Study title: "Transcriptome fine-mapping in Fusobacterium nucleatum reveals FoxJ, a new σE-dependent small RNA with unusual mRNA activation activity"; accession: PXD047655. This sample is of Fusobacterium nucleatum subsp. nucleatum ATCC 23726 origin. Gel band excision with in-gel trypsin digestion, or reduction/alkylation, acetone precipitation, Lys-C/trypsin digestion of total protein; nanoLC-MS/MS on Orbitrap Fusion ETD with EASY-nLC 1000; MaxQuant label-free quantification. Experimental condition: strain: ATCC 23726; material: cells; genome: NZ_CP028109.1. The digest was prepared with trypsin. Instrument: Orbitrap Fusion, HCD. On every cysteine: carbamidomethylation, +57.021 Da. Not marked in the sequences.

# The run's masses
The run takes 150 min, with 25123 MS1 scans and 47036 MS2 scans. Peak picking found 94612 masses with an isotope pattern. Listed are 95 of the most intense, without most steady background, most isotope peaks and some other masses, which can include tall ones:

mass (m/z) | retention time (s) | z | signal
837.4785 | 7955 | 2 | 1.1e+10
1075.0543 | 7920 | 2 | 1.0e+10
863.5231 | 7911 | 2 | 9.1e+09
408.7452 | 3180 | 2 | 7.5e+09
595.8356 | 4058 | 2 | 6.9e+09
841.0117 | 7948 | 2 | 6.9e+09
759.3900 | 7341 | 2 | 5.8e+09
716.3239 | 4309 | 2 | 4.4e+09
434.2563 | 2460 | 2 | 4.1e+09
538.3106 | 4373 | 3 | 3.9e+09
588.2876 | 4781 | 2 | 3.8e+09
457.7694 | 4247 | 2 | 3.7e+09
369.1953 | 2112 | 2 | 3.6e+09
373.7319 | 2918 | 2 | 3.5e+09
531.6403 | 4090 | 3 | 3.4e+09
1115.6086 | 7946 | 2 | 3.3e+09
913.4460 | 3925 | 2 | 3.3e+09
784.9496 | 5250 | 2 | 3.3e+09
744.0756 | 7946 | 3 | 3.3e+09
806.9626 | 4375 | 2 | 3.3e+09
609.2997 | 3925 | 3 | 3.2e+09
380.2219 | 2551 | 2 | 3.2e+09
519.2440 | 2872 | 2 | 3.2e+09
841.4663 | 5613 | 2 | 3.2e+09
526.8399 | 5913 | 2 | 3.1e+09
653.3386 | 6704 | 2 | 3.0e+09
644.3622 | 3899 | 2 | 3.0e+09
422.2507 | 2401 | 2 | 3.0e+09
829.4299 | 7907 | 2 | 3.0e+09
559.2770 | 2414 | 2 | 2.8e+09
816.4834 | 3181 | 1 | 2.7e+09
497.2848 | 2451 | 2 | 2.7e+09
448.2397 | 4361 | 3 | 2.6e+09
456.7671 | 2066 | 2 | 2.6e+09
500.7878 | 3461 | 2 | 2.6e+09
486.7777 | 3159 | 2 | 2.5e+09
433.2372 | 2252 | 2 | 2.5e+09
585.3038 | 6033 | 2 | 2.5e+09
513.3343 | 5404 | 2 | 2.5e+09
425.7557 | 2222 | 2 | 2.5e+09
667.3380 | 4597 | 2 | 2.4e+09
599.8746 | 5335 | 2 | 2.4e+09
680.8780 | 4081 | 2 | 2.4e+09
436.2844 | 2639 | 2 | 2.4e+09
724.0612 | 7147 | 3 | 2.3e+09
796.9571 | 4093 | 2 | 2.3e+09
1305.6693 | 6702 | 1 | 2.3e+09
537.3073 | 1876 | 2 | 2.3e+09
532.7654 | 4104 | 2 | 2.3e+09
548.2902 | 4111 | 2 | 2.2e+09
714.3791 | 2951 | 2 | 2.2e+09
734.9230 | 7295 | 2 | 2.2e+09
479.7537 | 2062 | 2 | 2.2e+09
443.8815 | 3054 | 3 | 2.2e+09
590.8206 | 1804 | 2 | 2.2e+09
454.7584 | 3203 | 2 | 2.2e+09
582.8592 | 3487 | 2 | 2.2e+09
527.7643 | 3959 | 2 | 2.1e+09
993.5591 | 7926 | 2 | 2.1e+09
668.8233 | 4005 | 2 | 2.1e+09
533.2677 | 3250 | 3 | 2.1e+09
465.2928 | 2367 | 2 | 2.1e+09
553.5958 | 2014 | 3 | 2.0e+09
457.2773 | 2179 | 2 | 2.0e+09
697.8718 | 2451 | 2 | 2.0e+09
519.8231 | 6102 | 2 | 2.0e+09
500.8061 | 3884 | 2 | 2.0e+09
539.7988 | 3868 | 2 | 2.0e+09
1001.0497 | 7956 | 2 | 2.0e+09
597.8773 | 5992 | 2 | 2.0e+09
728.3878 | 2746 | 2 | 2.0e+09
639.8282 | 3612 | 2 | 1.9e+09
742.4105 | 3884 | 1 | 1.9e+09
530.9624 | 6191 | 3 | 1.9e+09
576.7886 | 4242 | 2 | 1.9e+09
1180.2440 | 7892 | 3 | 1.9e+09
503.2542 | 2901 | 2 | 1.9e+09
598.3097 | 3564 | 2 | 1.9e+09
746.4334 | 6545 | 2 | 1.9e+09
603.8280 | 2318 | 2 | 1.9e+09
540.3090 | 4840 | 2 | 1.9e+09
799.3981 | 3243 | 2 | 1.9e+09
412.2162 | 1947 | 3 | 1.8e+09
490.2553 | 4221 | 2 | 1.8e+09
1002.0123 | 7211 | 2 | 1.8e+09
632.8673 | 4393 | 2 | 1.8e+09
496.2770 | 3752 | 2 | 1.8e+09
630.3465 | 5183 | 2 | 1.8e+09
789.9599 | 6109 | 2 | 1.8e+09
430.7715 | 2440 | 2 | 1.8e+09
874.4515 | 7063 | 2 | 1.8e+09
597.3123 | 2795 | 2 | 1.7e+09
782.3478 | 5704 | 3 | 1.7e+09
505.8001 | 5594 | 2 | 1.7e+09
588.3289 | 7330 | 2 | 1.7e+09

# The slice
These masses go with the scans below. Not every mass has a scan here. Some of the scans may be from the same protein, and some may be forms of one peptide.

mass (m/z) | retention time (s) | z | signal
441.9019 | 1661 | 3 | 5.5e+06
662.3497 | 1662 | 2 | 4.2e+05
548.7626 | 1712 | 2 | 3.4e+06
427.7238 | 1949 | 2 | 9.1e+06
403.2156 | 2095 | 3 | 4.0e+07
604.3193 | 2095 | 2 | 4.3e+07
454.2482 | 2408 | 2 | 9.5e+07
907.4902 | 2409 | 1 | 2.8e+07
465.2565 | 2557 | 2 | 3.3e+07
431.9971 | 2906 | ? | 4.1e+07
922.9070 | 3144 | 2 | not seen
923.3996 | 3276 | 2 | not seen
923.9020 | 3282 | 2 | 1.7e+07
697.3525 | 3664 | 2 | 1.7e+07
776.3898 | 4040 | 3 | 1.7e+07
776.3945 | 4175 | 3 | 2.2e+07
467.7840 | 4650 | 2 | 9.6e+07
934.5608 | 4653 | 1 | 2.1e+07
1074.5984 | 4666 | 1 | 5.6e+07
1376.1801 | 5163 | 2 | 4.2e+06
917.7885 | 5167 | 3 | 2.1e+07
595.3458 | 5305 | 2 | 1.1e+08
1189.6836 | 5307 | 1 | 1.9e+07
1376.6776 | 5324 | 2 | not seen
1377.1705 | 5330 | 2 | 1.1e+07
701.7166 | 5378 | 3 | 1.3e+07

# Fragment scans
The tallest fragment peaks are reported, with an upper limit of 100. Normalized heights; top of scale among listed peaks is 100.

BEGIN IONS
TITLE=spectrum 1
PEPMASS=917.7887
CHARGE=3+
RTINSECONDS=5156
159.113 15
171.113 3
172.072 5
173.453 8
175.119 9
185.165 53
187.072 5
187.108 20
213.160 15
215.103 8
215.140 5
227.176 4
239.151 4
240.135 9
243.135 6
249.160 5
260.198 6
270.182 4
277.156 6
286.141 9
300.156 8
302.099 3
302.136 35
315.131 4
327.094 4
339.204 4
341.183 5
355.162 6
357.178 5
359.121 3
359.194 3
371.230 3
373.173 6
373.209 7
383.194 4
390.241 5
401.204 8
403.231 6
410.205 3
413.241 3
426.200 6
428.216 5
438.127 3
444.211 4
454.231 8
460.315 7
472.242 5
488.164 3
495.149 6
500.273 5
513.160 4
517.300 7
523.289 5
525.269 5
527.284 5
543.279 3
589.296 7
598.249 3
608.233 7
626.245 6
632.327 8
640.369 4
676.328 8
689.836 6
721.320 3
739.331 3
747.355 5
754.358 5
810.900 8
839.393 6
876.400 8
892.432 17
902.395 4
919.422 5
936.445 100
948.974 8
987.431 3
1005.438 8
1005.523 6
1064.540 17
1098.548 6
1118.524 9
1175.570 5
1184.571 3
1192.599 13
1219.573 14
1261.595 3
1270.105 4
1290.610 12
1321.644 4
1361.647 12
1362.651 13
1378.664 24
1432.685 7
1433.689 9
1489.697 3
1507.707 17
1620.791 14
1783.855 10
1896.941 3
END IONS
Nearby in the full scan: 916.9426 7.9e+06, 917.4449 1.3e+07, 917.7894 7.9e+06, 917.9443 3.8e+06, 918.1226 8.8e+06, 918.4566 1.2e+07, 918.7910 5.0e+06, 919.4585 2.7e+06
Matches: {"LVGNGDGELLYLEGEQKPYSGEVER": 0.99}
From: MORN repeat protein (HMPREF0397_1486, D5RE51)
Fragment annotation:
ion	m/z
y8	936.45
a2	185.17
y12	1378.66
y13	1507.71
y15^2	892.43
y9	1064.54
b2	213.16
y14	1620.79
y12-NH3 isotope	1362.65
y10	1192.60
y12-NH3	1361.65
y15	1783.86
y1	175.12
internal-GEV	286.14
y14^2	810.90
internal-GEL	300.16
y16^2	948.97
y6	676.33
y5	589.30
y7	839.39
internal-SGEV	373.17
internal-EL	243.14
y17^2	1005.52
internal-LY	277.16
y12^2	689.84
y19^2	1098.55
y3	403.23
internal-LLY	390.24
internal-GN	172.07
y13^2	754.36
internal-EL-CO	215.14
internal-GE	187.07
internal-LY-CO	249.16
y8-NH3	919.42
y10-NH3	1175.57
y23^2	1270.11
b3	270.18
y11	1321.64
internal-GEQ	315.13
internal-LL	227.18
y21^2	1184.57
y23-NH3^2	1261.60
internal-GELL	413.24
y16	1896.94
internal-GDGE	359.12
y13-H2O	1489.70
internal-DGE	302.10
Another precursor seems to contribute: SVDVAAATLEEDDQELK, charge 2, m/z 916.94; its peaks: b2 187.11, y2 260.20, b3 302.14, b4 401.20, b5 472.24, y4 517.30, b6 543.28, y5 632.33, y6 747.36, y7 876.40, y8 1005.44, y9 1118.52, y10 1219.57, y11 1290.61, y13 1432.69

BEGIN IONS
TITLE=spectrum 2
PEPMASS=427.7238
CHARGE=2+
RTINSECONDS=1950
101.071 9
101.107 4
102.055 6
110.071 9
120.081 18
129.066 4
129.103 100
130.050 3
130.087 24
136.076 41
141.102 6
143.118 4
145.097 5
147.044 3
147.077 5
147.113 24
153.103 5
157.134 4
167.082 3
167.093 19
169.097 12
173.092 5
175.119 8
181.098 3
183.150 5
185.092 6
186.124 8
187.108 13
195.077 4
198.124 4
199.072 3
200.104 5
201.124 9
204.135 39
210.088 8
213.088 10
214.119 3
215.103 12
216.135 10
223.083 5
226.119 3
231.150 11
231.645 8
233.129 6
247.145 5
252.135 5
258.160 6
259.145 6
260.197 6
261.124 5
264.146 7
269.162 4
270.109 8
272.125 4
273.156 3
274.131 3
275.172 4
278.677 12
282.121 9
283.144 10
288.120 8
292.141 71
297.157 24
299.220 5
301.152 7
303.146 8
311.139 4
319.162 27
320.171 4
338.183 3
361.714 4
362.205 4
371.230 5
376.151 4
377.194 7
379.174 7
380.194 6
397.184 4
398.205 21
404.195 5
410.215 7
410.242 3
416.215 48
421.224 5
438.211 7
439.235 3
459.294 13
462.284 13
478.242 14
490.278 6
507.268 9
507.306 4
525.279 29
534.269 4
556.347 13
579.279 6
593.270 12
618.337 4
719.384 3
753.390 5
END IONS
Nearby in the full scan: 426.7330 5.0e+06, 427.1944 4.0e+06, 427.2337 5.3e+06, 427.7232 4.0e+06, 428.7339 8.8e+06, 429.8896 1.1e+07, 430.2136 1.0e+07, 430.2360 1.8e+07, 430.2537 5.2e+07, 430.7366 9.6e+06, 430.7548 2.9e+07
Matches: {"KFYPN[Deamidated]GK": 0.99}
From: MORN repeat protein (HMPREF0397_1486, D5RE51)
Fragment annotation:
ion	m/z
y1-H2O	129.10
y4	416.22
imm. Y	136.08
y2	204.14
y3	319.16
y1	147.11
y1-NH3	130.09
y4-H2O	398.21
imm. F	120.08
y2-NH3	187.11
internal-PN[Deamidated]G	270.11
y2-H2O	186.12
y3-H2O	301.15
b2-NH3	259.15
b2-H2O	258.16
y5	579.28
b3-H2O	421.22
internal-YPN[Deamidated]	376.15
a1	101.11
b3	439.24

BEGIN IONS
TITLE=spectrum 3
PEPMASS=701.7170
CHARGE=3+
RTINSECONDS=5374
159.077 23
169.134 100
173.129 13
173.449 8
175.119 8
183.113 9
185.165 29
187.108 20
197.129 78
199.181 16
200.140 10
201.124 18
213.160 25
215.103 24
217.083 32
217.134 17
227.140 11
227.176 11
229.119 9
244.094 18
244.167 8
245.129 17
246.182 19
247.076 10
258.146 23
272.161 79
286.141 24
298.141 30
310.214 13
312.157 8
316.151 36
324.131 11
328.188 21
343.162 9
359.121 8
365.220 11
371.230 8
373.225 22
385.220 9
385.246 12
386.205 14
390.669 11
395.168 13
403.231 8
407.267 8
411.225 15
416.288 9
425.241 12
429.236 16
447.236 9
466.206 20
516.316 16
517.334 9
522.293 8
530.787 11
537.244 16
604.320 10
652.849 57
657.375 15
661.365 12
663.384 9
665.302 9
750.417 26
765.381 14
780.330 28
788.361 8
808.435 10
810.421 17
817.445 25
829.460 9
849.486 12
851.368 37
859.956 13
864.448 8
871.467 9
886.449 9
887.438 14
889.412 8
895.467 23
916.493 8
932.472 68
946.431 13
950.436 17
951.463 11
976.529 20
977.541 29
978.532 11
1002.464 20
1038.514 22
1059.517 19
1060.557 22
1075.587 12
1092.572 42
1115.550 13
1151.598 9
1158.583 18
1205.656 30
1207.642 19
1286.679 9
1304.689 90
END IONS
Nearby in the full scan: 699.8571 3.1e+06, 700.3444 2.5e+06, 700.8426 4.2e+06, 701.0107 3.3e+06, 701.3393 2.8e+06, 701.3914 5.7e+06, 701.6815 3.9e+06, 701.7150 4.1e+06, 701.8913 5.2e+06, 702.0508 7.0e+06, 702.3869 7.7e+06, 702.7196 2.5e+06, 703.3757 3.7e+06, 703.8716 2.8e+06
Matches: {"TGILVSEVPFKN[Deamidated]DNATGLVK": 0.95}
From: MORN repeat protein (HMPREF0397_1486, D5RE51)
Fragment annotation:
ion	m/z
y12	1304.69
b3	272.16
y9	932.47
y12^2	652.85
internal-VSE	316.15
internal-VSE-H2O	298.14
y8	817.45
b2	159.08
y10	1060.56
internal-PFK	373.23
y2	246.18
y11	1207.64
y15^2	810.42
internal-LVSE	429.24
y16^2	859.96
b4	385.25
y10^2	530.79
y11^2	604.32
y5	517.33
y4	416.29
y17^2	916.49
a3	244.17
internal-TGLV	371.23

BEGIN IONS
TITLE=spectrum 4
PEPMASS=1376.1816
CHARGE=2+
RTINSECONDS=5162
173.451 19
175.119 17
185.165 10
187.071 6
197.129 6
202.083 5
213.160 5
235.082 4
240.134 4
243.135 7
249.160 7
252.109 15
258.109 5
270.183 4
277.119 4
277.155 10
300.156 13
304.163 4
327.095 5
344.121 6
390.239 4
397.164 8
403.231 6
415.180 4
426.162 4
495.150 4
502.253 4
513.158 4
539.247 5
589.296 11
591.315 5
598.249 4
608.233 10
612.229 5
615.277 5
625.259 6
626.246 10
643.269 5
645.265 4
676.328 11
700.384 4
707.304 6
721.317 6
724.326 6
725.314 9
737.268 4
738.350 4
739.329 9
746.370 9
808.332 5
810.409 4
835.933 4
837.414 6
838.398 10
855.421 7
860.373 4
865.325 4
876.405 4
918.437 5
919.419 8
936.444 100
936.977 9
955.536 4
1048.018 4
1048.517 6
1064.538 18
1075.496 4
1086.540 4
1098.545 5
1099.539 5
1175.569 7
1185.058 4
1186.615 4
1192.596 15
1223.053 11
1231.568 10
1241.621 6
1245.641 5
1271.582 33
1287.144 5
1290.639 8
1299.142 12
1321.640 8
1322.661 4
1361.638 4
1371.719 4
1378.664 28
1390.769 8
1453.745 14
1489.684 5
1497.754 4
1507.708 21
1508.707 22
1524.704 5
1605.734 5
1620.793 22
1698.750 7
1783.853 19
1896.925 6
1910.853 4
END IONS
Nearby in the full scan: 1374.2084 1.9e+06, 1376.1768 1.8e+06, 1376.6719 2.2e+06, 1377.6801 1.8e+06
Same neutral mass as scan 1, in a different charge state and at about the same time. Recurring here: that scan's y10, y11, y12, y13, y14, y15, y16 and y19^2.
Matches: {"LVGNGDGELLYLEGEQKPYSGEVER": 0.99}
From: MORN repeat protein (HMPREF0397_1486, D5RE51)
Fragment annotation:
ion	m/z
y8	936.44
y12	1378.66
y14	1620.79
y13 isotope	1508.71
y13	1507.71
y15	1783.85
y9	1064.54
y1	175.12
y10	1192.60
internal-GEL	300.16
y5	589.30
y6	676.33
b9-NH3	838.40
a2	185.17
internal-LY	277.16
b8-NH3	725.31
y11	1321.64
y8-NH3	919.42
b9	855.42
internal-LY-CO	249.16
internal-EL	243.14
y10-NH3	1175.57
internal-GNGD	344.12
y16	1896.93
y3	403.23
internal-GE	187.07
b8-H2O	724.33
b9-H2O	837.41
y13-H2O	1489.68
b6-NH3	539.25
b2	213.16
internal-EQ	258.11
y19^2	1098.55
y8-H2O	918.44
internal-LLY	390.24
y12-NH3	1361.64
b3	270.18
y2	304.16

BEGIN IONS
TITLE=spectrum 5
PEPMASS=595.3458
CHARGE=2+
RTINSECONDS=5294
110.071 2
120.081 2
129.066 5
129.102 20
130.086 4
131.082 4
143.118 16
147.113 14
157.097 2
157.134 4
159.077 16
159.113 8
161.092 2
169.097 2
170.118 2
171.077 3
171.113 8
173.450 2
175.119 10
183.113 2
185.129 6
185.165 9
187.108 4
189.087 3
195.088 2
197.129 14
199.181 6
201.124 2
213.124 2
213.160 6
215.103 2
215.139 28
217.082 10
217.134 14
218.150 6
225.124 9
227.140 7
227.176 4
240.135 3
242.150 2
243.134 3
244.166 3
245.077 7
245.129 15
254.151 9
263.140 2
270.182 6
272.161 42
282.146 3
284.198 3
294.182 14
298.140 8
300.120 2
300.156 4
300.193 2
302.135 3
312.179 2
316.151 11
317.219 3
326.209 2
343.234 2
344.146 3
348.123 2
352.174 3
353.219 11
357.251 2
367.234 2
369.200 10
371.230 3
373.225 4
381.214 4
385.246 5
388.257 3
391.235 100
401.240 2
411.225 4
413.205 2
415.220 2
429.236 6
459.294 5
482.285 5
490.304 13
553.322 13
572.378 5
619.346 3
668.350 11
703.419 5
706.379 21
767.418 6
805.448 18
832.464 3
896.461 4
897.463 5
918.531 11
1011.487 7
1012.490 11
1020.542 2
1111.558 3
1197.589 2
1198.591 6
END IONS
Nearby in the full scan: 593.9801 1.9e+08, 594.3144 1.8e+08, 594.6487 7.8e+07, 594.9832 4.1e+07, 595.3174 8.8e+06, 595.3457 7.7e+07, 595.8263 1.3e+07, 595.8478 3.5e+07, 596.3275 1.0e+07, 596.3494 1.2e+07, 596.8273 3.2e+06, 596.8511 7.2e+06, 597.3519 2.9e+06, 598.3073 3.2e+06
Against scan 3, the neutral mass is about 913.45 Da lighter. Recurring here: that scan's b2, b3 and b4. Shifted by that mass: that scan's y11 to 294.18 (y2 here), y12 to 391.24 (y3 here).
Matches: {"TGILVSEVPFK": 0.99}
From: MORN repeat protein (HMPREF0397_1486, D5RE51)
Fragment annotation:
ion	m/z
y3	391.24
b3	272.16
y6	706.38
y1-H2O	129.10
y7	805.45
b2	159.08
y1	147.11
y2	294.18
y4	490.30
internal-VSE	316.15
y8	918.53
b3-H2O	254.15
internal-VSE-H2O	298.14
internal-LVSE	429.24
b4	385.25
a2	131.08
y1-NH3	130.09
y3-H2O	373.23
a3	244.17
internal-GIL	284.20
y5	619.35
imm. F	120.08
a4	357.25
internal-VSEV	415.22
internal-LVS	300.19
internal-SEVP	413.21
b4-H2O	367.23
Another precursor seems to contribute: EIGVIASVDEVDAIGHR, charge 3, m/z 593.98; its peaks: y1 175.12, b2 243.13, b3 300.16, y2 312.18, y3 369.20, y4 482.29, y5 553.32, y6 668.35, y7 767.42, y8 896.46, y9 1011.49, y11 1197.59

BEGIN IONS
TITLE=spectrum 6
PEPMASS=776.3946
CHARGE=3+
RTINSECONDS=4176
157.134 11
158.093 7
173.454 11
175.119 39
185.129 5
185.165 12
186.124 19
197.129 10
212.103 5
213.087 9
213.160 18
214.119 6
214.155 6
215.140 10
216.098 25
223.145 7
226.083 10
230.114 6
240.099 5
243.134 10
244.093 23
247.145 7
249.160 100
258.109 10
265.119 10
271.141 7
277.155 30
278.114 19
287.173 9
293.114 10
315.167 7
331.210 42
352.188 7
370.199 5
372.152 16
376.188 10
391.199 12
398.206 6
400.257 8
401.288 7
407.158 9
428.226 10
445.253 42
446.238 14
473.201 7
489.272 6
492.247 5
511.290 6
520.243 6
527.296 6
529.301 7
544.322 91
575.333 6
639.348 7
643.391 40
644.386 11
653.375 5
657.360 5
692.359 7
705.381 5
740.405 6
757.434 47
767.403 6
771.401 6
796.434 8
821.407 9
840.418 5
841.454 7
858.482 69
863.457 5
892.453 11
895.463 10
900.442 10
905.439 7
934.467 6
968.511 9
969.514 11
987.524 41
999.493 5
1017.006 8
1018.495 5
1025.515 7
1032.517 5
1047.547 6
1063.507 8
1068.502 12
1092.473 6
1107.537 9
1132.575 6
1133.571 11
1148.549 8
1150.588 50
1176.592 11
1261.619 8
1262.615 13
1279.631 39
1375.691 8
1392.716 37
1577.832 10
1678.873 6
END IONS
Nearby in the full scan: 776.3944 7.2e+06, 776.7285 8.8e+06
Matches: {"LYNEQTGKLEYETNVVNGVR as its M+1 isotope": 0.99}
From: MORN repeat protein (HMPREF0397_1486, D5RE51)
Fragment annotation:
ion	m/z
a2	249.16
y5	544.32
y8	858.48
y10	1150.59
y7	757.43
y4	445.25
y3	331.21
y9	987.52
y6	643.39
y1	175.12
y11	1279.63
y12	1392.72
b2	277.16
internal-TN	216.10
internal-NE	244.09
internal-YN	278.11
internal-GK	186.12
internal-NEQ	372.15
y11-NH3	1262.62
b3	391.20
y9-H2O	969.51
y10-NH3	1133.57
b10	1176.59
internal-LE-CO	215.14
y16-NH3^2	895.46
internal-LE	243.13
internal-NE-H2O	226.08
internal-EY	293.11
y4-NH3	428.23
internal-EY-CO	265.12
internal-EQ	258.11
y14	1577.83
internal-TGK	287.17
internal-YNE	407.16
y12-NH3	1375.69
y11-H2O	1261.62
y18-NH3^2	1017.01
internal-TGKL	400.26
internal-TNV	315.17
internal-NEQT	473.20
y18^2	1025.52
y8-NH3	841.45
internal-VNG	271.14
y1-NH3	158.09
b8	934.47
y5-NH3	527.30
y10-H2O	1132.58
y15	1678.87
b4	520.24
b9	1047.55
y7-NH3	740.41
internal-NV	214.12
internal-QT	230.11
internal-QT-H2O	212.10
a4	492.25
internal-EQ-H2O	240.10
b18-NH3^2	1018.50

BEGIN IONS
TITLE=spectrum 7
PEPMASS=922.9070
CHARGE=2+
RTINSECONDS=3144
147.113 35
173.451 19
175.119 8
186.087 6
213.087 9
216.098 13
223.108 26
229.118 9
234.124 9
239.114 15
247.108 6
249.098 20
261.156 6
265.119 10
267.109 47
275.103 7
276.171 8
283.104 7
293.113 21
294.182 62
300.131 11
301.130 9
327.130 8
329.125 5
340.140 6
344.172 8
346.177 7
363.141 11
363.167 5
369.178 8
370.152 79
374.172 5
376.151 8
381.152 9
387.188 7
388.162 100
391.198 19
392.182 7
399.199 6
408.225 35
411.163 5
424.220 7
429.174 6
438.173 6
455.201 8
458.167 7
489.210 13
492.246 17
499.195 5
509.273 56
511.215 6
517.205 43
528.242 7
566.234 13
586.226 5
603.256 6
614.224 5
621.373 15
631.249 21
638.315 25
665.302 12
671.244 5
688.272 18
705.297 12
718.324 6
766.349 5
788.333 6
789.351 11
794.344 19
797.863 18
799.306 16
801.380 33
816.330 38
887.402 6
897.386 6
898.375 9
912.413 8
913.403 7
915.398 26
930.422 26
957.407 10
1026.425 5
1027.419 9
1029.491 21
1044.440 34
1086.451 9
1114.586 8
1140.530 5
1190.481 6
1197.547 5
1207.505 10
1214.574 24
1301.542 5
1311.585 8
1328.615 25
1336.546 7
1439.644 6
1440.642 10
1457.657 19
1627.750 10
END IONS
Matches: {"SYHENGQVEYETNFK": 0.99}
From: MORN repeat protein (HMPREF0397_1486, D5RE51)
Fragment annotation:
ion	m/z
b3	388.16
b3-H2O	370.15
y2	294.18
y4	509.27
internal-HE	267.11
b4	517.21
b7	816.33
y1	147.11
y3	408.23
b9	1044.44
y6	801.38
b8	915.40
y7	930.42
a2	223.11
y5	638.32
y11	1328.62
y10	1214.57
internal-EY	293.11
y8	1029.49
b5	631.25
internal-HE-H2O	249.10
y3-NH3	391.20
y12	1457.66
y13^2	797.86
b6	688.27
y4-NH3	492.25
b7-NH3	799.31
internal-HE-CO	239.11
internal-TN	216.10
a4	489.21
y13-NH3^2	789.35
internal-HEN-H2O	363.14
internal-NGQ	300.13
b10	1207.51
internal-EY-CO	265.12
y12-NH3	1440.64
internal-YH	301.13
internal-HEN	381.15
internal-VE	229.12
b8-NH3	898.38
b9-NH3	1027.42
y7-H2O	912.41
y2-H2O	276.17
y11-NH3	1311.59
y7-NH3	913.40
b11	1336.55
internal-VEY	392.18
internal-EY-H2O	275.10
a5	603.26
b10-NH3	1190.48
internal-ENGQ	429.17
a7	788.33
b8-H2O	897.39
internal-NGQV	399.20
internal-HENG	438.17
y12-H2O	1439.64
a8	887.40
internal-GQ	186.09
b6-NH3	671.24
internal-TNF	363.17
b9-H2O	1026.43
internal-VEY-H2O	374.17
y10-NH3	1197.55
y9-NH3	1140.53
b5-NH3	614.22
b4-H2O	499.20

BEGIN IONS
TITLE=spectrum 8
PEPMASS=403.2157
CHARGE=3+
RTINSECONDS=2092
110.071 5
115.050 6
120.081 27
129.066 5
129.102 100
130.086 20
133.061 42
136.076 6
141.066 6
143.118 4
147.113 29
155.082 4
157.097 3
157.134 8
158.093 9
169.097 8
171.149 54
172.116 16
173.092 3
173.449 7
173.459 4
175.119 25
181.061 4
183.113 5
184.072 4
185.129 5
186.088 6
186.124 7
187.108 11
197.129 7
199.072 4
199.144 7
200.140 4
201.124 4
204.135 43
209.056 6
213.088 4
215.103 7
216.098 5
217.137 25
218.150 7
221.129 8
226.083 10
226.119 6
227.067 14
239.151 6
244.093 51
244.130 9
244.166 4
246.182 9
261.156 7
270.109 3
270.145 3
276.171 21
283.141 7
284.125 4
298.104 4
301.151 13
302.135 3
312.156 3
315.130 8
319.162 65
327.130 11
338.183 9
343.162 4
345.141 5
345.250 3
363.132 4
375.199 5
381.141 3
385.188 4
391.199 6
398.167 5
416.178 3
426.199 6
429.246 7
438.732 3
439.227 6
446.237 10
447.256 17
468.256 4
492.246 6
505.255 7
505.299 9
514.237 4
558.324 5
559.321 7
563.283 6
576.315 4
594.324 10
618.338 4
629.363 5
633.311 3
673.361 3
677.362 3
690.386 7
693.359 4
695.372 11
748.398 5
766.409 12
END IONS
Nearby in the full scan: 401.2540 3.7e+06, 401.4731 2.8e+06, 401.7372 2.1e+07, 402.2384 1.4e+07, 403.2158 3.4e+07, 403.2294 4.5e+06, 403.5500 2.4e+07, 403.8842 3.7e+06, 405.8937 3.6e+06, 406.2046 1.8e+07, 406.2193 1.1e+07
Matches: {"VVDQATFKN[Deamidated]GK": 0.99}
From: MORN repeat protein (HMPREF0397_1486, D5RE51)
Fragment annotation:
ion	m/z
y1-H2O	129.10
y3	319.16
a2	171.15
y2	204.14
y1	147.11
imm. F	120.08
y1-NH3	130.09
y4	447.26
y3-H2O	301.15
y7	766.41
y6	695.37
y2-NH3	187.11
y5	594.32
internal-DQA	315.13
y9^2	505.26
b2	199.14
y4-H2O	429.25
y2-H2O	186.12
internal-TFKN[Deamidated]	492.25
y8-NH3^2	439.23
internal-FKN[Deamidated]	391.20
y7-H2O	748.40
y7-NH3^2	375.20
internal-VDQ	343.16
y3-NH3	302.14
y8-H2O^2	438.73
internal-DQAT	416.18
y6-H2O	677.36

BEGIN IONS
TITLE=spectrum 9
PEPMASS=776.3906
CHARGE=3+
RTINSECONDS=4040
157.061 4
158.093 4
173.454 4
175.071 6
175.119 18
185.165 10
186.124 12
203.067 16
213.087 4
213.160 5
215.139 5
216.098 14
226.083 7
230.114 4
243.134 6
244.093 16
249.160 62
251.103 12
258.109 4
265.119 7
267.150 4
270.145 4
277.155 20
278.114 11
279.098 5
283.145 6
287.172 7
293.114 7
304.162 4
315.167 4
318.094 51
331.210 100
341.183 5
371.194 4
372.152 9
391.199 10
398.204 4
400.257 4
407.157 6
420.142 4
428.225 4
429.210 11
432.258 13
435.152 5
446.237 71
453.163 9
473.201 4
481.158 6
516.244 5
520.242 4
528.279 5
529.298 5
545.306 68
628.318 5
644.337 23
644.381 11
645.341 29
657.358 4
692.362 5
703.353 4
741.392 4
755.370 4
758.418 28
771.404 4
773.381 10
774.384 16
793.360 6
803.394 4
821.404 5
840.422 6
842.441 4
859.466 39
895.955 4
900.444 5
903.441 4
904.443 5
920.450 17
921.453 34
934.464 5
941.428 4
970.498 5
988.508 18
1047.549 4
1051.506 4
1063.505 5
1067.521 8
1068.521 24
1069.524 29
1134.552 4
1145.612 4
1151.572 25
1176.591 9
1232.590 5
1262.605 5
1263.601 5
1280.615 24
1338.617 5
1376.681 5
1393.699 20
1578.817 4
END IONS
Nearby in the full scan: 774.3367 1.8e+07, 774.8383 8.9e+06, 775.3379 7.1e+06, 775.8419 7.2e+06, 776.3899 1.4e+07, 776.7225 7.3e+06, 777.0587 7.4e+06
Matches: {"LYNEQTGKLEYETNVVN[Deamidated]GVR": 0.98}
From: MORN repeat protein (HMPREF0397_1486, D5RE51)
Fragment annotation:
ion	m/z
y3	331.21
y4	446.24
y5	545.31
a2	249.16
y8	859.47
y7	758.42
y10	1151.57
b19-NH3^2	1068.52
y11	1280.62
b2	277.16
y12	1393.70
y9	988.51
y1	175.12
internal-NE	244.09
internal-TN	216.10
internal-GK	186.12
y4-NH3	429.21
internal-YN	278.11
b3	391.20
internal-NEQ	372.15
b10	1176.59
internal-EY	293.11
internal-NE-H2O	226.08
internal-EY-CO	265.12
internal-TGK	287.17
internal-YNE	407.16
internal-LE	243.13
y11-H2O isotope	1263.60
internal-LE-CO	215.14
y5-NH3	528.28
y9-H2O	970.50
y11-H2O	1262.61
b8	934.46
y12-NH3	1376.68
y16-NH3^2	895.96
internal-TNV	315.17
b4	520.24
y8-NH3	842.44
y14	1578.82
y4-H2O	428.23
b9	1047.55
y7-NH3	741.39
internal-TGKL	400.26
y10-NH3	1134.55
y1-NH3	158.09
internal-EQ	258.11
internal-QT	230.11
internal-VVN[Deamidated]G	371.19
internal-NEQT	473.20

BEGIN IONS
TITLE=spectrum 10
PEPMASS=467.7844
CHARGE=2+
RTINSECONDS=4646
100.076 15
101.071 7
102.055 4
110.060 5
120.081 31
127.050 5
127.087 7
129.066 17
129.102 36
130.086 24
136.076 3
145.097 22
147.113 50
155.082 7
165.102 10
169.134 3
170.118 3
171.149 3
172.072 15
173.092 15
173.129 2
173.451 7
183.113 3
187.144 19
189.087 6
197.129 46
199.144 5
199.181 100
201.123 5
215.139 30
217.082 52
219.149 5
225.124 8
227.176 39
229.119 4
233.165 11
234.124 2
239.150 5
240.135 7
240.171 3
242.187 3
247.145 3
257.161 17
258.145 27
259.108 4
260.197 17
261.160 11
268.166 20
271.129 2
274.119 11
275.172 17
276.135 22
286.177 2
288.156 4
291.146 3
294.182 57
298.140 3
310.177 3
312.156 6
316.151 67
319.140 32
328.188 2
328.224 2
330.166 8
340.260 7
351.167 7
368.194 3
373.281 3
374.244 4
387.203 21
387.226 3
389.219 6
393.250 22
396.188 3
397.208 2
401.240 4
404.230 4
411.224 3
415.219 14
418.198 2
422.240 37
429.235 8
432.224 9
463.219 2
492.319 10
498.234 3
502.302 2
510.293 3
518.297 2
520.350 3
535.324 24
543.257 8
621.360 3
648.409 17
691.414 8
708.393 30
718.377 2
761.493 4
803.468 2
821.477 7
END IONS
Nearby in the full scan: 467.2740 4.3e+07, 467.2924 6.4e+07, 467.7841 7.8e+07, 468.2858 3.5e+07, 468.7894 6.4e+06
Matches: {"LLSEVVFK": 0.99}
From: MORN repeat protein (HMPREF0397_1486, D5RE51)
Fragment annotation:
ion	m/z
a2	199.18
internal-SEV	316.15
y2	294.18
y1	147.11
b2	227.18
y1-H2O	129.10
imm. F	120.08
y6	708.39
y1-NH3	130.09
y3	393.25
internal-SEVV	415.22
y4	492.32
internal-LSEV	429.24
internal-LSE	330.17
y7	821.48
internal-LSE-H2O	312.16
imm. E	102.06
internal-SEV-H2O	298.14
internal-EVV-H2O	310.18
y5	621.36
y7-H2O	803.47
internal-EVV	328.19
Another precursor seems to contribute: ATIIIFQK, charge 2, m/z 467.29; its peaks: b2 173.09, y2 275.17, b3 286.18, y3 422.24, y4 535.32, y5 648.41, y6 761.49

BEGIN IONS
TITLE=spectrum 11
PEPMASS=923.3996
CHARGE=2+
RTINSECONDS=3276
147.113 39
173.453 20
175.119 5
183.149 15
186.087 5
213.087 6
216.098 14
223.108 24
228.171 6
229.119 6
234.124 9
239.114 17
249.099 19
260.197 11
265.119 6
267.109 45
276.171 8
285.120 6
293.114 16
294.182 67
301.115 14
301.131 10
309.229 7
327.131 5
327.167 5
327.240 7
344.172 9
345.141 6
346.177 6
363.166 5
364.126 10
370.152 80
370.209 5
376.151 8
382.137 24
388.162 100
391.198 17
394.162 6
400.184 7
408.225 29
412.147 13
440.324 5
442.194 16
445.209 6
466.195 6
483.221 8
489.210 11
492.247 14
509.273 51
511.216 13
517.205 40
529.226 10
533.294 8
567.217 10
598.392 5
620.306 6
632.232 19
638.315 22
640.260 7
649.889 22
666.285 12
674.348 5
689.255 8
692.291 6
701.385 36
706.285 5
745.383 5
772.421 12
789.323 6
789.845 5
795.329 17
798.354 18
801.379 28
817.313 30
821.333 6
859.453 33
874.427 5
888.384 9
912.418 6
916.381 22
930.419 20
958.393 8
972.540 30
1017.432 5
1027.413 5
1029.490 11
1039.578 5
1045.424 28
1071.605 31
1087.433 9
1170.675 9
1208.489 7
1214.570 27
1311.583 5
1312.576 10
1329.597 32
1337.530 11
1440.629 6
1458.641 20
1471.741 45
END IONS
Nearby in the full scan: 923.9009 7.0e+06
Against scan 7, this peptide measures about 0.99 Da heavier. Shared peaks include that scan's y2, y3, y4, y5, y6, y7, y8 and y10. Shifted by that mass: scan 7's b5 to 632.23, b6 to 689.26, b7 to 817.31, b8 to 916.38, b9 to 1045.42.
Matches: {"SYHEN[Deamidated]GQVEYETNFK": 0.99}
From: MORN repeat protein (HMPREF0397_1486, D5RE51)
Fragment annotation:
ion	m/z
b3	388.16
b3-H2O	370.15
y2	294.18
y4	509.27
internal-HE	267.11
b4	517.21
y1	147.11
y11	1329.60
b7	817.31
y3	408.23
b9	1045.42
y6	801.38
y10	1214.57
internal-HEN[Deamidated]	382.14
a2	223.11
b8	916.38
y5	638.32
y7	930.42
y12	1458.64
b5	632.23
internal-HE-H2O	249.10
y13^2	798.35
internal-HE-CO	239.11
y3-NH3	391.20
internal-EY	293.11
y4-NH3	492.25
internal-N[Deamidated]GQ	301.12
internal-TN	216.10
y8	1029.49
a4	489.21
b11	1337.53
internal-HEN[Deamidated]-H2O	364.13
internal-YH	301.13
y11-NH3	1312.58
a8	888.38
y2-H2O	276.17
b6	689.26
internal-YET-H2O	376.15
b10	1208.49
internal-N[Deamidated]GQV	400.18
y12-H2O	1440.63
internal-EY-CO	265.12
y5-H2O	620.31
internal-VE	229.12
internal-ETN	345.14
y7-H2O	912.42
internal-YET	394.16
a7	789.32
b9-H2O	1027.41
internal-ETN-H2O	327.13
internal-GQ	186.09
y11-H2O	1311.58
y13-NH3^2	789.85
internal-TNF	363.17
a9	1017.43

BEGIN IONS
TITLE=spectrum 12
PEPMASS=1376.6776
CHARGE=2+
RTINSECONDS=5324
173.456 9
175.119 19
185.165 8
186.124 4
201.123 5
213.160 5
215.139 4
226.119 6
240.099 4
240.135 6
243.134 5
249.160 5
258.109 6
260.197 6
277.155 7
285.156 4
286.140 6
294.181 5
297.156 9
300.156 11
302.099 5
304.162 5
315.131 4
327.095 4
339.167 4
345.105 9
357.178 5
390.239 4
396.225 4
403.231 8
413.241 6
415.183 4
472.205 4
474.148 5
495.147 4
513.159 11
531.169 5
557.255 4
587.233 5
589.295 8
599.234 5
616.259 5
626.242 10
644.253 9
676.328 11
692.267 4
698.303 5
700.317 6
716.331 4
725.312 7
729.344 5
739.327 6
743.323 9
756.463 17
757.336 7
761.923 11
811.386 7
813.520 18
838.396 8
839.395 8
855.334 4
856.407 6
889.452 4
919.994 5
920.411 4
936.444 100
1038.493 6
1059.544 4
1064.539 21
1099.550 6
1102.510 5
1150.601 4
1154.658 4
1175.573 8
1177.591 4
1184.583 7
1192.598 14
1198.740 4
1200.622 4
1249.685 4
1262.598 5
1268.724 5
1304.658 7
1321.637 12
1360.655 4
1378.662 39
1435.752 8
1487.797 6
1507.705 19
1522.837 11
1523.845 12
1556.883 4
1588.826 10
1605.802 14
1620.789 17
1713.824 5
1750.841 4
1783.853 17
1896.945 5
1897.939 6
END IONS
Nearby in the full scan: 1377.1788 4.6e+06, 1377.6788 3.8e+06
Against scan 4, this peptide measures about 0.99 Da heavier. Shared peaks include scan 4's y9, y10, y11, y12, y13, y14, y15 and y16. Moved by the same mass: scan 4's b9 to 856.41.
Matches: {"LVGN[Deamidated]GDGELLYLEGEQKPYSGEVER": 0.95}
From: MORN repeat protein (HMPREF0397_1486, D5RE51)
Fragment annotation:
ion	m/z
y8	936.44
y12	1378.66
y9	1064.54
y1	175.12
y13	1507.71
y15	1783.85
y14	1620.79
y10	1192.60
y11	1321.64
internal-GEL	300.16
y6	676.33
b8	743.32
internal-GN[Deamidated]GD	345.11
y5	589.30
y3	403.23
y7	839.40
b9-H2O	838.40
a2	185.17
internal-LY	277.16
b8-H2O	725.31
internal-EQ	258.11
y16 isotope	1897.94
b9	856.41
internal-GELL	413.24
internal-GEV	286.14
internal-EL	243.13
internal-DGE	302.10
b2	213.16
y2	304.16
y16	1896.95
internal-LY-CO	249.16
internal-LLY	390.24
y12-H2O	1360.66
internal-EL-CO	215.14
b6	557.26
internal-DGEL	415.18
internal-EQ-H2O	240.10
internal-GEQ	315.13

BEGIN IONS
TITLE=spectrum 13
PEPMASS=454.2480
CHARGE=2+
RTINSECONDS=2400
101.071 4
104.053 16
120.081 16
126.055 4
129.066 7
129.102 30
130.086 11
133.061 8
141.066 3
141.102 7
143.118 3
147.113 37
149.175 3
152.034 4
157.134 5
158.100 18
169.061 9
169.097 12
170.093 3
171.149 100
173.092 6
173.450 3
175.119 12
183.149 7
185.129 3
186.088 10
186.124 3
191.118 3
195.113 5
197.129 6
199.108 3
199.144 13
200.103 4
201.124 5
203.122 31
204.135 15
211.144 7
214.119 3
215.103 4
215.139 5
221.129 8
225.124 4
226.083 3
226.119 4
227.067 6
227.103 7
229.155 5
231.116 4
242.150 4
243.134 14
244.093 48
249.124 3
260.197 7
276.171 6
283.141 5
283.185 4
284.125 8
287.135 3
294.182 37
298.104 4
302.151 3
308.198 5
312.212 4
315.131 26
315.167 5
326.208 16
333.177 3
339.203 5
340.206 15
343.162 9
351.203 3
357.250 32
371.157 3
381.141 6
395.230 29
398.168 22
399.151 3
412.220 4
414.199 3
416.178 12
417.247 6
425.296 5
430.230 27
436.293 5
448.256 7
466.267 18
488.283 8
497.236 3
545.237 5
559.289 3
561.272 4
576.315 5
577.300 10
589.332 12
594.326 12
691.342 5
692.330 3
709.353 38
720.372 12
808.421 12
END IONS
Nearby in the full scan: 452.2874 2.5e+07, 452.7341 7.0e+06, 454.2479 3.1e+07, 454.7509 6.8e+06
Relative to scan 8, the neutral mass is about 300.14 Da lighter. Recurring here: scan 8's b2 and y1. Shifted by that mass: that scan's y5 to 294.18 (y2 here), y6 to 395.23 (y3 here), y7 to 466.27 (y4 here).
Matches: {"VVDQATFK": 0.99}
From: MORN repeat protein (HMPREF0397_1486, D5RE51)
Fragment annotation:
ion	m/z
a2	171.15
y6	709.35
y2	294.18
y1	147.11
y1-H2O	129.10
y3	395.23
internal-DQA	315.13
y4	466.27
imm. F	120.08
b2	199.14
y5	594.33
internal-DQAT	416.18
y7	808.42
y1-NH3	130.09
y5-NH3	577.30
internal-VDQ	343.16
y4-H2O	448.26
y2-H2O	276.17
y5-H2O	576.32
y6-H2O	691.34
y4-NH3^2	225.12
imm. Q	101.07
internal-VDQA	414.20
y6-NH3	692.33
Another precursor seems to contribute: GQMTALER, charge 2, m/z 453.23; its peaks: y1 175.12, b2 186.09, y3 417.25, y4 488.28, y5 589.33, y6 720.37

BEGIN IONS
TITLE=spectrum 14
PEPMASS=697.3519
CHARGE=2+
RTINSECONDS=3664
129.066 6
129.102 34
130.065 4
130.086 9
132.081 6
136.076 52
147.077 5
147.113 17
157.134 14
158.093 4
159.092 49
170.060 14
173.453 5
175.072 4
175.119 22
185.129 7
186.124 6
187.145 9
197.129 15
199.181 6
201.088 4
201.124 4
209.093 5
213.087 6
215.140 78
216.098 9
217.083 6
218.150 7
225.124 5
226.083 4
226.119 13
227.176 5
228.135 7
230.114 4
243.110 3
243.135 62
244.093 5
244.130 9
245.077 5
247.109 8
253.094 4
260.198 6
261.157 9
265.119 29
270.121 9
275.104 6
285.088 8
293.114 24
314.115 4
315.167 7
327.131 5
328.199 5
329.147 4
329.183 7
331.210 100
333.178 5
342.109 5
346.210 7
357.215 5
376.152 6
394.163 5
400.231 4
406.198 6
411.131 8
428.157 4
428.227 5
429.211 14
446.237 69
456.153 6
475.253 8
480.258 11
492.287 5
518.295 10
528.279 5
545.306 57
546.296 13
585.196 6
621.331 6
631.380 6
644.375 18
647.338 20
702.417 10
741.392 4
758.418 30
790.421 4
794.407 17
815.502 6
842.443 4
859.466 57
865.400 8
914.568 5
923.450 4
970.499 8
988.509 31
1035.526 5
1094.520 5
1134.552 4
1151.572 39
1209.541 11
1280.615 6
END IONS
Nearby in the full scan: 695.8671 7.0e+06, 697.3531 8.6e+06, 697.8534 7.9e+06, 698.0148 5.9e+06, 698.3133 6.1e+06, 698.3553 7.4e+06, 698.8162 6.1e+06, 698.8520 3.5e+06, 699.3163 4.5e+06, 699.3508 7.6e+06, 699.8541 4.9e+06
Relative to scan 9, the neutral mass is about 933.46 Da lighter. Recurring here: scan 9's y3, y4, y5, y7, y8, y9, y10 and y11. Shifted by that mass: scan 9's b10 to 243.14 (b2 here).
Matches: {"LEYETNVVN[Deamidated]GVR": 0.98}
From: MORN repeat protein (HMPREF0397_1486, D5RE51)
Fragment annotation:
ion	m/z
y3	331.21
a2	215.14
y4	446.24
b2	243.14
y8	859.47
y5	545.31
imm. Y	136.08
y10	1151.57
y9	988.51
y7	758.42
internal-EY-CO	265.12
internal-EY	293.11
y1	175.12
y6	644.38
y4-NH3	429.21
internal-TN	216.10
y9-H2O	970.50
internal-TNV	315.17
y11	1280.62
internal-EY-H2O	275.10
b3	406.20
internal-YET-H2O	376.15
y5-NH3	528.28
b2-H2O	225.12
y4-H2O	428.23
internal-YET	394.16
y7-NH3	741.39
y8-NH3	842.44
y10-NH3	1134.55
y1-NH3	158.09

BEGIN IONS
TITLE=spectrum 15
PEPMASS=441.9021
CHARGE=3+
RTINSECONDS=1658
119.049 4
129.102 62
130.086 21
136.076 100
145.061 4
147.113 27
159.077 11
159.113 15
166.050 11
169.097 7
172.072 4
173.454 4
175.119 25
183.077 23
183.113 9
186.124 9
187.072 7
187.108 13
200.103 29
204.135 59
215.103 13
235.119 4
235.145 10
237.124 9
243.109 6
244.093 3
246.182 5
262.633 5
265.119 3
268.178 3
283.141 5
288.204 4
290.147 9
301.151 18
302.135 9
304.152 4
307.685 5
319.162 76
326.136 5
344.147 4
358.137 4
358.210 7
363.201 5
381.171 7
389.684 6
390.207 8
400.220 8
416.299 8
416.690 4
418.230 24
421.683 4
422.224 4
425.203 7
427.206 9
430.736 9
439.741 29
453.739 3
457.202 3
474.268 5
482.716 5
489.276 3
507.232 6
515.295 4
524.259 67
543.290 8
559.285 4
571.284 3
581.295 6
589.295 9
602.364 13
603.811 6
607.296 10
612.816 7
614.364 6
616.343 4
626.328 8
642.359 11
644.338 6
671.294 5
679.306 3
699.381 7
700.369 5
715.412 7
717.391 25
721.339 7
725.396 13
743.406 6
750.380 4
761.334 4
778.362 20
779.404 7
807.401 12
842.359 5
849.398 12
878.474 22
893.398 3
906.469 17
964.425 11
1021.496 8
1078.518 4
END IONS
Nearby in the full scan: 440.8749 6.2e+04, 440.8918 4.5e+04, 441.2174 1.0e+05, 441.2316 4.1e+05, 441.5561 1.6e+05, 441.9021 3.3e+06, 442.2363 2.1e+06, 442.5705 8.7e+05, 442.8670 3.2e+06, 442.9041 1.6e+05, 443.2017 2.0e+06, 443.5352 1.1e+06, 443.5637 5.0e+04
Matches: {"VKREETYVDGK": 0.99}
From: MORN repeat protein (HMPREF0397_1486, D5RE51) (or a close relative)
Fragment annotation:
ion	m/z
imm. Y	136.08
y3	319.16
y1-H2O	129.10
y2	204.14
y1	147.11
y4	418.23
a7	878.47
y1-NH3	130.09
y3-H2O	301.15
b7	906.47
b6-H2O	725.40
y2-NH3	187.11
b5	642.36
b10^2	589.30
y2-H2O	186.12
y3-NH3	302.14
y4-H2O	400.22
internal-KREE	543.29
a6	715.41
y10^2	612.82
b6	743.41
y5	581.30
y10-H2O^2	603.81
a5	614.36
b6-H2O^2	363.20
y9-H2O	1078.52
b7^2	453.74

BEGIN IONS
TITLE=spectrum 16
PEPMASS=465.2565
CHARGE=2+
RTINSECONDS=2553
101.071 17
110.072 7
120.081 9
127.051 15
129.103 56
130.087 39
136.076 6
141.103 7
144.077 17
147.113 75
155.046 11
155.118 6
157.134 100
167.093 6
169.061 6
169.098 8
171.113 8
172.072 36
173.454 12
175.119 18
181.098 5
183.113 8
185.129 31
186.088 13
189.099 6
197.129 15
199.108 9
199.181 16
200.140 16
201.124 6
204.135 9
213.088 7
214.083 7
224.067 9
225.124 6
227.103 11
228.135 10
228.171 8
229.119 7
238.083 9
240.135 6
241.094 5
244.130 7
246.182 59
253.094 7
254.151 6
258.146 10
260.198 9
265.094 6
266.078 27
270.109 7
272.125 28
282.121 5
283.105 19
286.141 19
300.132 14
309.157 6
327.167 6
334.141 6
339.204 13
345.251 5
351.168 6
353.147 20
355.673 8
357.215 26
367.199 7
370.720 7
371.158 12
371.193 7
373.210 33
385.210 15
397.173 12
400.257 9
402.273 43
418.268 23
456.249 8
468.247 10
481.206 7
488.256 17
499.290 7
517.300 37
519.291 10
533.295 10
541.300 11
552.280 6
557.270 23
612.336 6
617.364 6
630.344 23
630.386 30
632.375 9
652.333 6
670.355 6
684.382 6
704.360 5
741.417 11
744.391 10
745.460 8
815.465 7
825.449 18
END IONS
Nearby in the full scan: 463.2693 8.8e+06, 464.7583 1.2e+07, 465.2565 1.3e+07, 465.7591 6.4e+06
Matches: {"NGQLDGVVK": 0.70, "NGQIDGVVK": 0.25}
Mass alone cannot separate the I and L versions.
From: MORN repeat protein (HMPREF0397_1486, D5RE51)
Fragment annotation for the leading candidate:
ion	m/z
y1	147.11
y2	246.18
y1-H2O	129.10
y4	402.27
y1-NH3	130.09
y5	517.30
b2	172.07
y6	630.39
internal-DGV	272.13
internal-LDG	286.14
b3-NH3	283.11
imm. Q	101.07
a2	144.08
internal-LDGV	385.21
b3	300.13
b2-NH3	155.05
y7-NH3	741.42
p-H2O^2	456.25
y2-H2O	228.17
y5-H2O	499.29
internal-DGVV	371.19
y8	815.47
y7-H2O^2	370.72
b3-H2O	282.12
y3	345.25

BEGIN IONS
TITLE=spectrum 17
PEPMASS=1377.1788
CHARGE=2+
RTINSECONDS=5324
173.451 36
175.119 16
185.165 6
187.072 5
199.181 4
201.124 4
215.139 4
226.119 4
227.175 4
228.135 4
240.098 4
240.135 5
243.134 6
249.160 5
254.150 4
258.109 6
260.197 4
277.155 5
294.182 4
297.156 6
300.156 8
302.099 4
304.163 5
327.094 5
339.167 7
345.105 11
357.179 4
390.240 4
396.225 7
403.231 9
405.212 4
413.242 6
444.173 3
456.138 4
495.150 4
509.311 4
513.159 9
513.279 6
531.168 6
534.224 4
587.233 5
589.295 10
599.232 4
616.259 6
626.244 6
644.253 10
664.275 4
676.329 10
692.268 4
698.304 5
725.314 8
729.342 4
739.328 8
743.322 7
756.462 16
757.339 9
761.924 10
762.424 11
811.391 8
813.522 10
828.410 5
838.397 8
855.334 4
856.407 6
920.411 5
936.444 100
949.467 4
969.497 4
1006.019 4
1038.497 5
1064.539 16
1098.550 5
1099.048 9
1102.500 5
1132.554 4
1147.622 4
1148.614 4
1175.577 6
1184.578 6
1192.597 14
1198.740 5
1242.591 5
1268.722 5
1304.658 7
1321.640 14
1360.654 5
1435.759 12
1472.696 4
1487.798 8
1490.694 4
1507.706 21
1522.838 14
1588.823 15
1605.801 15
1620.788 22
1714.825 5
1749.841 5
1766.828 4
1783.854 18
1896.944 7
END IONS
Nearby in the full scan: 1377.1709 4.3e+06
Matches: {"LVGN[Deamidated]GDGELLYLEGEQKPYSGEVER as its M+1 isotope": 0.90}
From: MORN repeat protein (HMPREF0397_1486, D5RE51)
Fragment annotation:
ion	m/z
y8	936.44
y14	1620.79
y13	1507.71
y15	1783.85
y1	175.12
y9	1064.54
y10	1192.60
y11	1321.64
internal-GN[Deamidated]GD	345.11
y6	676.33
y5	589.30
y3	403.23
y19^2 isotope	1099.05
internal-GEL	300.16
b9-H2O	838.40
b8-H2O	725.31
y16	1896.94
b8	743.32
b9	856.41
internal-EQ	258.11
internal-GELL	413.24
a2	185.17
internal-EL	243.13
y21^2	1184.58
internal-GE	187.07
internal-LY-CO	249.16
a9	828.41
y19^2	1098.55
internal-LY	277.16
y2	304.16
y12-H2O	1360.65
internal-LL-CO	199.18
internal-DGE	302.10
internal-LL	227.18
b10	969.50
internal-EL-CO	215.14
y15-NH3	1766.83
internal-LLY	390.24
internal-PYSGE	534.22
internal-EQ-H2O	240.10
b11	1132.55
internal-EGEQ	444.17

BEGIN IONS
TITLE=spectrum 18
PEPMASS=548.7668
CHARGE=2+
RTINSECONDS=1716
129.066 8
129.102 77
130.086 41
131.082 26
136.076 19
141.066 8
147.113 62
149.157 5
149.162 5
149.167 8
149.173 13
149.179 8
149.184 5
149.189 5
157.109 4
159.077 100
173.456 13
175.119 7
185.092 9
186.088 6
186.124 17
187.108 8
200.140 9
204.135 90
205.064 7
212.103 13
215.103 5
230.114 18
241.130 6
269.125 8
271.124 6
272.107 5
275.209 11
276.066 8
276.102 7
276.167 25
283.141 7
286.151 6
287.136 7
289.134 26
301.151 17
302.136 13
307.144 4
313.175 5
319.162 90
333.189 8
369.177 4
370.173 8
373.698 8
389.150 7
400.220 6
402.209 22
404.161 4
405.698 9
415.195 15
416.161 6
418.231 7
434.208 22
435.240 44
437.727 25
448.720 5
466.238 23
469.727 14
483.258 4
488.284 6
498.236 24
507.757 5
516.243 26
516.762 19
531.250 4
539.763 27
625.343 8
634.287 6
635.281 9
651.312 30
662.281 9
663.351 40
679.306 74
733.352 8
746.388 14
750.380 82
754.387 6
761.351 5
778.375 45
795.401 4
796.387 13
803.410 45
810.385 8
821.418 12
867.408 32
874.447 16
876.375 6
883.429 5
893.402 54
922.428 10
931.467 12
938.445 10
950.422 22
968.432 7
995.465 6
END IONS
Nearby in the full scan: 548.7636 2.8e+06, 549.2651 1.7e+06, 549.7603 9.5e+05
Compared with scan 15, the neutral mass is about 227.17 Da lighter. Shared peaks include scan 15's y1, y2, y3 and y4. Shifted by that mass: scan 15's b5 to 415.20 (b3 here), b6 to 516.24 (b4 here), b7 to 679.31 (b5 here).
Matches: {"REETYVDGK": 0.99}
From: MORN repeat protein (HMPREF0397_1486, D5RE51) (or a close relative)
Fragment annotation:
ion	m/z
y2	204.14
y3	319.16
a6	750.38
y1-H2O	129.10
b5	679.31
y1	147.11
b7	893.40
b6	778.38
y1-NH3	130.09
a5	651.31
p-H2O^2	539.76
b4	516.24
b4-H2O	498.24
b8	950.42
imm. Y	136.08
y3-H2O	301.15
y2-H2O	186.12
b3	415.20
y3-NH3	302.14
a8	922.43
b5-NH3	662.28
y2-NH3	187.11
b2-NH3	269.13
y4	418.23
y4-H2O	400.22
b2	286.15
b7-NH3	876.38
b6-NH3	761.35

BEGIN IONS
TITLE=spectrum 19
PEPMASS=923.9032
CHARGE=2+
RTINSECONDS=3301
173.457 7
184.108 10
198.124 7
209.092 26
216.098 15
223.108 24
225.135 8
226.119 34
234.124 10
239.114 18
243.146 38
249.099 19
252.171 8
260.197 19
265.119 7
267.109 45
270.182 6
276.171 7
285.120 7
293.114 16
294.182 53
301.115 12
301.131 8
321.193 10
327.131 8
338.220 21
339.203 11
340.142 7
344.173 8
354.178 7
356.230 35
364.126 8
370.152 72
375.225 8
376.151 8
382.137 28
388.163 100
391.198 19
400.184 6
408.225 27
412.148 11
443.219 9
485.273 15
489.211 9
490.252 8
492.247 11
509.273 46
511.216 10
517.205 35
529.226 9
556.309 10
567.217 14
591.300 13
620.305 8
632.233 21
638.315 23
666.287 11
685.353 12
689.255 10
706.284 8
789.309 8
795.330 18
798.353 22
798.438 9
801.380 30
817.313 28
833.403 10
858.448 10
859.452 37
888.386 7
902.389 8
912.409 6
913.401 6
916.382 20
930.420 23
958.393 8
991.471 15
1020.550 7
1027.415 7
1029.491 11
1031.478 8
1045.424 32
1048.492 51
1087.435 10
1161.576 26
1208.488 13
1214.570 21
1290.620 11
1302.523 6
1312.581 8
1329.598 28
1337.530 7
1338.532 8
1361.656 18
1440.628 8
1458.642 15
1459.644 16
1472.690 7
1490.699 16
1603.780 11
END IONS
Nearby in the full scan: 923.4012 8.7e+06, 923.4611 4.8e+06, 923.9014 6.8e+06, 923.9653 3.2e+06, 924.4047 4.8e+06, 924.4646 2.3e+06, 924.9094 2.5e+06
Matches: {"SYHEN[Deamidated]GQVEYETNFK as its M+1 isotope": 0.90}
From: MORN repeat protein (HMPREF0397_1486, D5RE51)
Fragment annotation:
ion	m/z
b3	388.16
b3-H2O	370.15
y2	294.18
y4	509.27
internal-HE	267.11
b4	517.21
b9	1045.42
y6	801.38
b7	817.31
internal-HEN[Deamidated]	382.14
y11	1329.60
y3	408.23
a2	223.11
y7	930.42
y5	638.32
y13^2	798.35
y10	1214.57
b5	632.23
b8	916.38
internal-HE-H2O	249.10
y3-NH3	391.20
internal-HE-CO	239.11
internal-EY	293.11
y12 isotope	1459.64
y12	1458.64
internal-TN	216.10
b10	1208.49
internal-N[Deamidated]GQ	301.12
y8	1029.49
y4-NH3	492.25
b6	689.26
a4	489.21
internal-HEN[Deamidated]-H2O	364.13
y11-NH3	1312.58
y12-H2O	1440.63
y5-H2O	620.31
internal-YH	301.13
b11 isotope	1338.53
y2-H2O	276.17
b9-H2O	1027.42
internal-EY-CO	265.12
b11	1337.53
a8	888.39
y7-H2O	912.41
internal-N[Deamidated]GQV	400.18
y7-NH3	913.40

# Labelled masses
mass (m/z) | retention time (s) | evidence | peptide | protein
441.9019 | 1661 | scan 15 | VKREETYVDGK | MORN repeat protein (D5RE51) (or a close relative)
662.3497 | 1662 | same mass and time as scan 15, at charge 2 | VKREETYVDGK | MORN repeat protein (D5RE51) (or a close relative)
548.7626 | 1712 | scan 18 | REETYVDGK | MORN repeat protein (D5RE51) (or a close relative)
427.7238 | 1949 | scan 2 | KFYPN[Deamidated]GK | MORN repeat protein (D5RE51)
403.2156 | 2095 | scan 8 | VVDQATFKN[Deamidated]GK | MORN repeat protein (D5RE51)
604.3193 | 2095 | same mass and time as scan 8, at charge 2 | VVDQATFKN[Deamidated]GK | MORN repeat protein (D5RE51)
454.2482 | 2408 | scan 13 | VVDQATFK | MORN repeat protein (D5RE51)
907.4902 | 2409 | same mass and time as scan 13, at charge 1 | VVDQATFK | MORN repeat protein (D5RE51)
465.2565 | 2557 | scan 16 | NGQLDGVVK (I or L uncertain) | MORN repeat protein (D5RE51)
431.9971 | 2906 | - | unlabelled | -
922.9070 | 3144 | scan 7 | SYHENGQVEYETNFK | MORN repeat protein (D5RE51)
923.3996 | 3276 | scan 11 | SYHEN[Deamidated]GQVEYETNFK | MORN repeat protein (D5RE51)
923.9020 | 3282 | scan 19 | SYHEN[Deamidated]GQVEYETNFK as its M+1 isotope | MORN repeat protein (D5RE51)
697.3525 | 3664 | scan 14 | LEYETNVVN[Deamidated]GVR | MORN repeat protein (D5RE51)
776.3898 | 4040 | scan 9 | LYNEQTGKLEYETNVVN[Deamidated]GVR | MORN repeat protein (D5RE51)
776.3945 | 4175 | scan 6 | LYNEQTGKLEYETNVVNGVR as its M+1 isotope | MORN repeat protein (D5RE51)
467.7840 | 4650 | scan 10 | LLSEVVFK | MORN repeat protein (D5RE51)
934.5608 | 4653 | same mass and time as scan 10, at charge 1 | LLSEVVFK | MORN repeat protein (D5RE51)
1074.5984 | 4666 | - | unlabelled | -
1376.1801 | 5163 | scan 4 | LVGNGDGELLYLEGEQKPYSGEVER | MORN repeat protein (D5RE51)
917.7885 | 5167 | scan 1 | LVGNGDGELLYLEGEQKPYSGEVER | MORN repeat protein (D5RE51)
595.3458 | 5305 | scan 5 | TGILVSEVPFK | MORN repeat protein (D5RE51)
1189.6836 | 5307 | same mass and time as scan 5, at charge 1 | TGILVSEVPFK | MORN repeat protein (D5RE51)
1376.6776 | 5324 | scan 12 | LVGN[Deamidated]GDGELLYLEGEQKPYSGEVER | MORN repeat protein (D5RE51)
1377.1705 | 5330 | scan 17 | LVGN[Deamidated]GDGELLYLEGEQKPYSGEVER as its M+1 isotope | MORN repeat protein (D5RE51)
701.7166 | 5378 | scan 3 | TGILVSEVPFKN[Deamidated]DNATGLVK | MORN repeat protein (D5RE51)

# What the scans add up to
- Scans 1, 2, 3, 4, 5, 6, 7, 8, 9, 10, 11, 12, 13, 14, 15, 16, 17, 18 and 19: 13 peptides of MORN repeat protein (HMPREF0397_1486, D5RE51). These scans cover residues 28-52, 83-93, 100-114, 128-167, 173-187, 212-220 and 228-238 of its 241 residues. 2 of the peptides could also come from a close relative.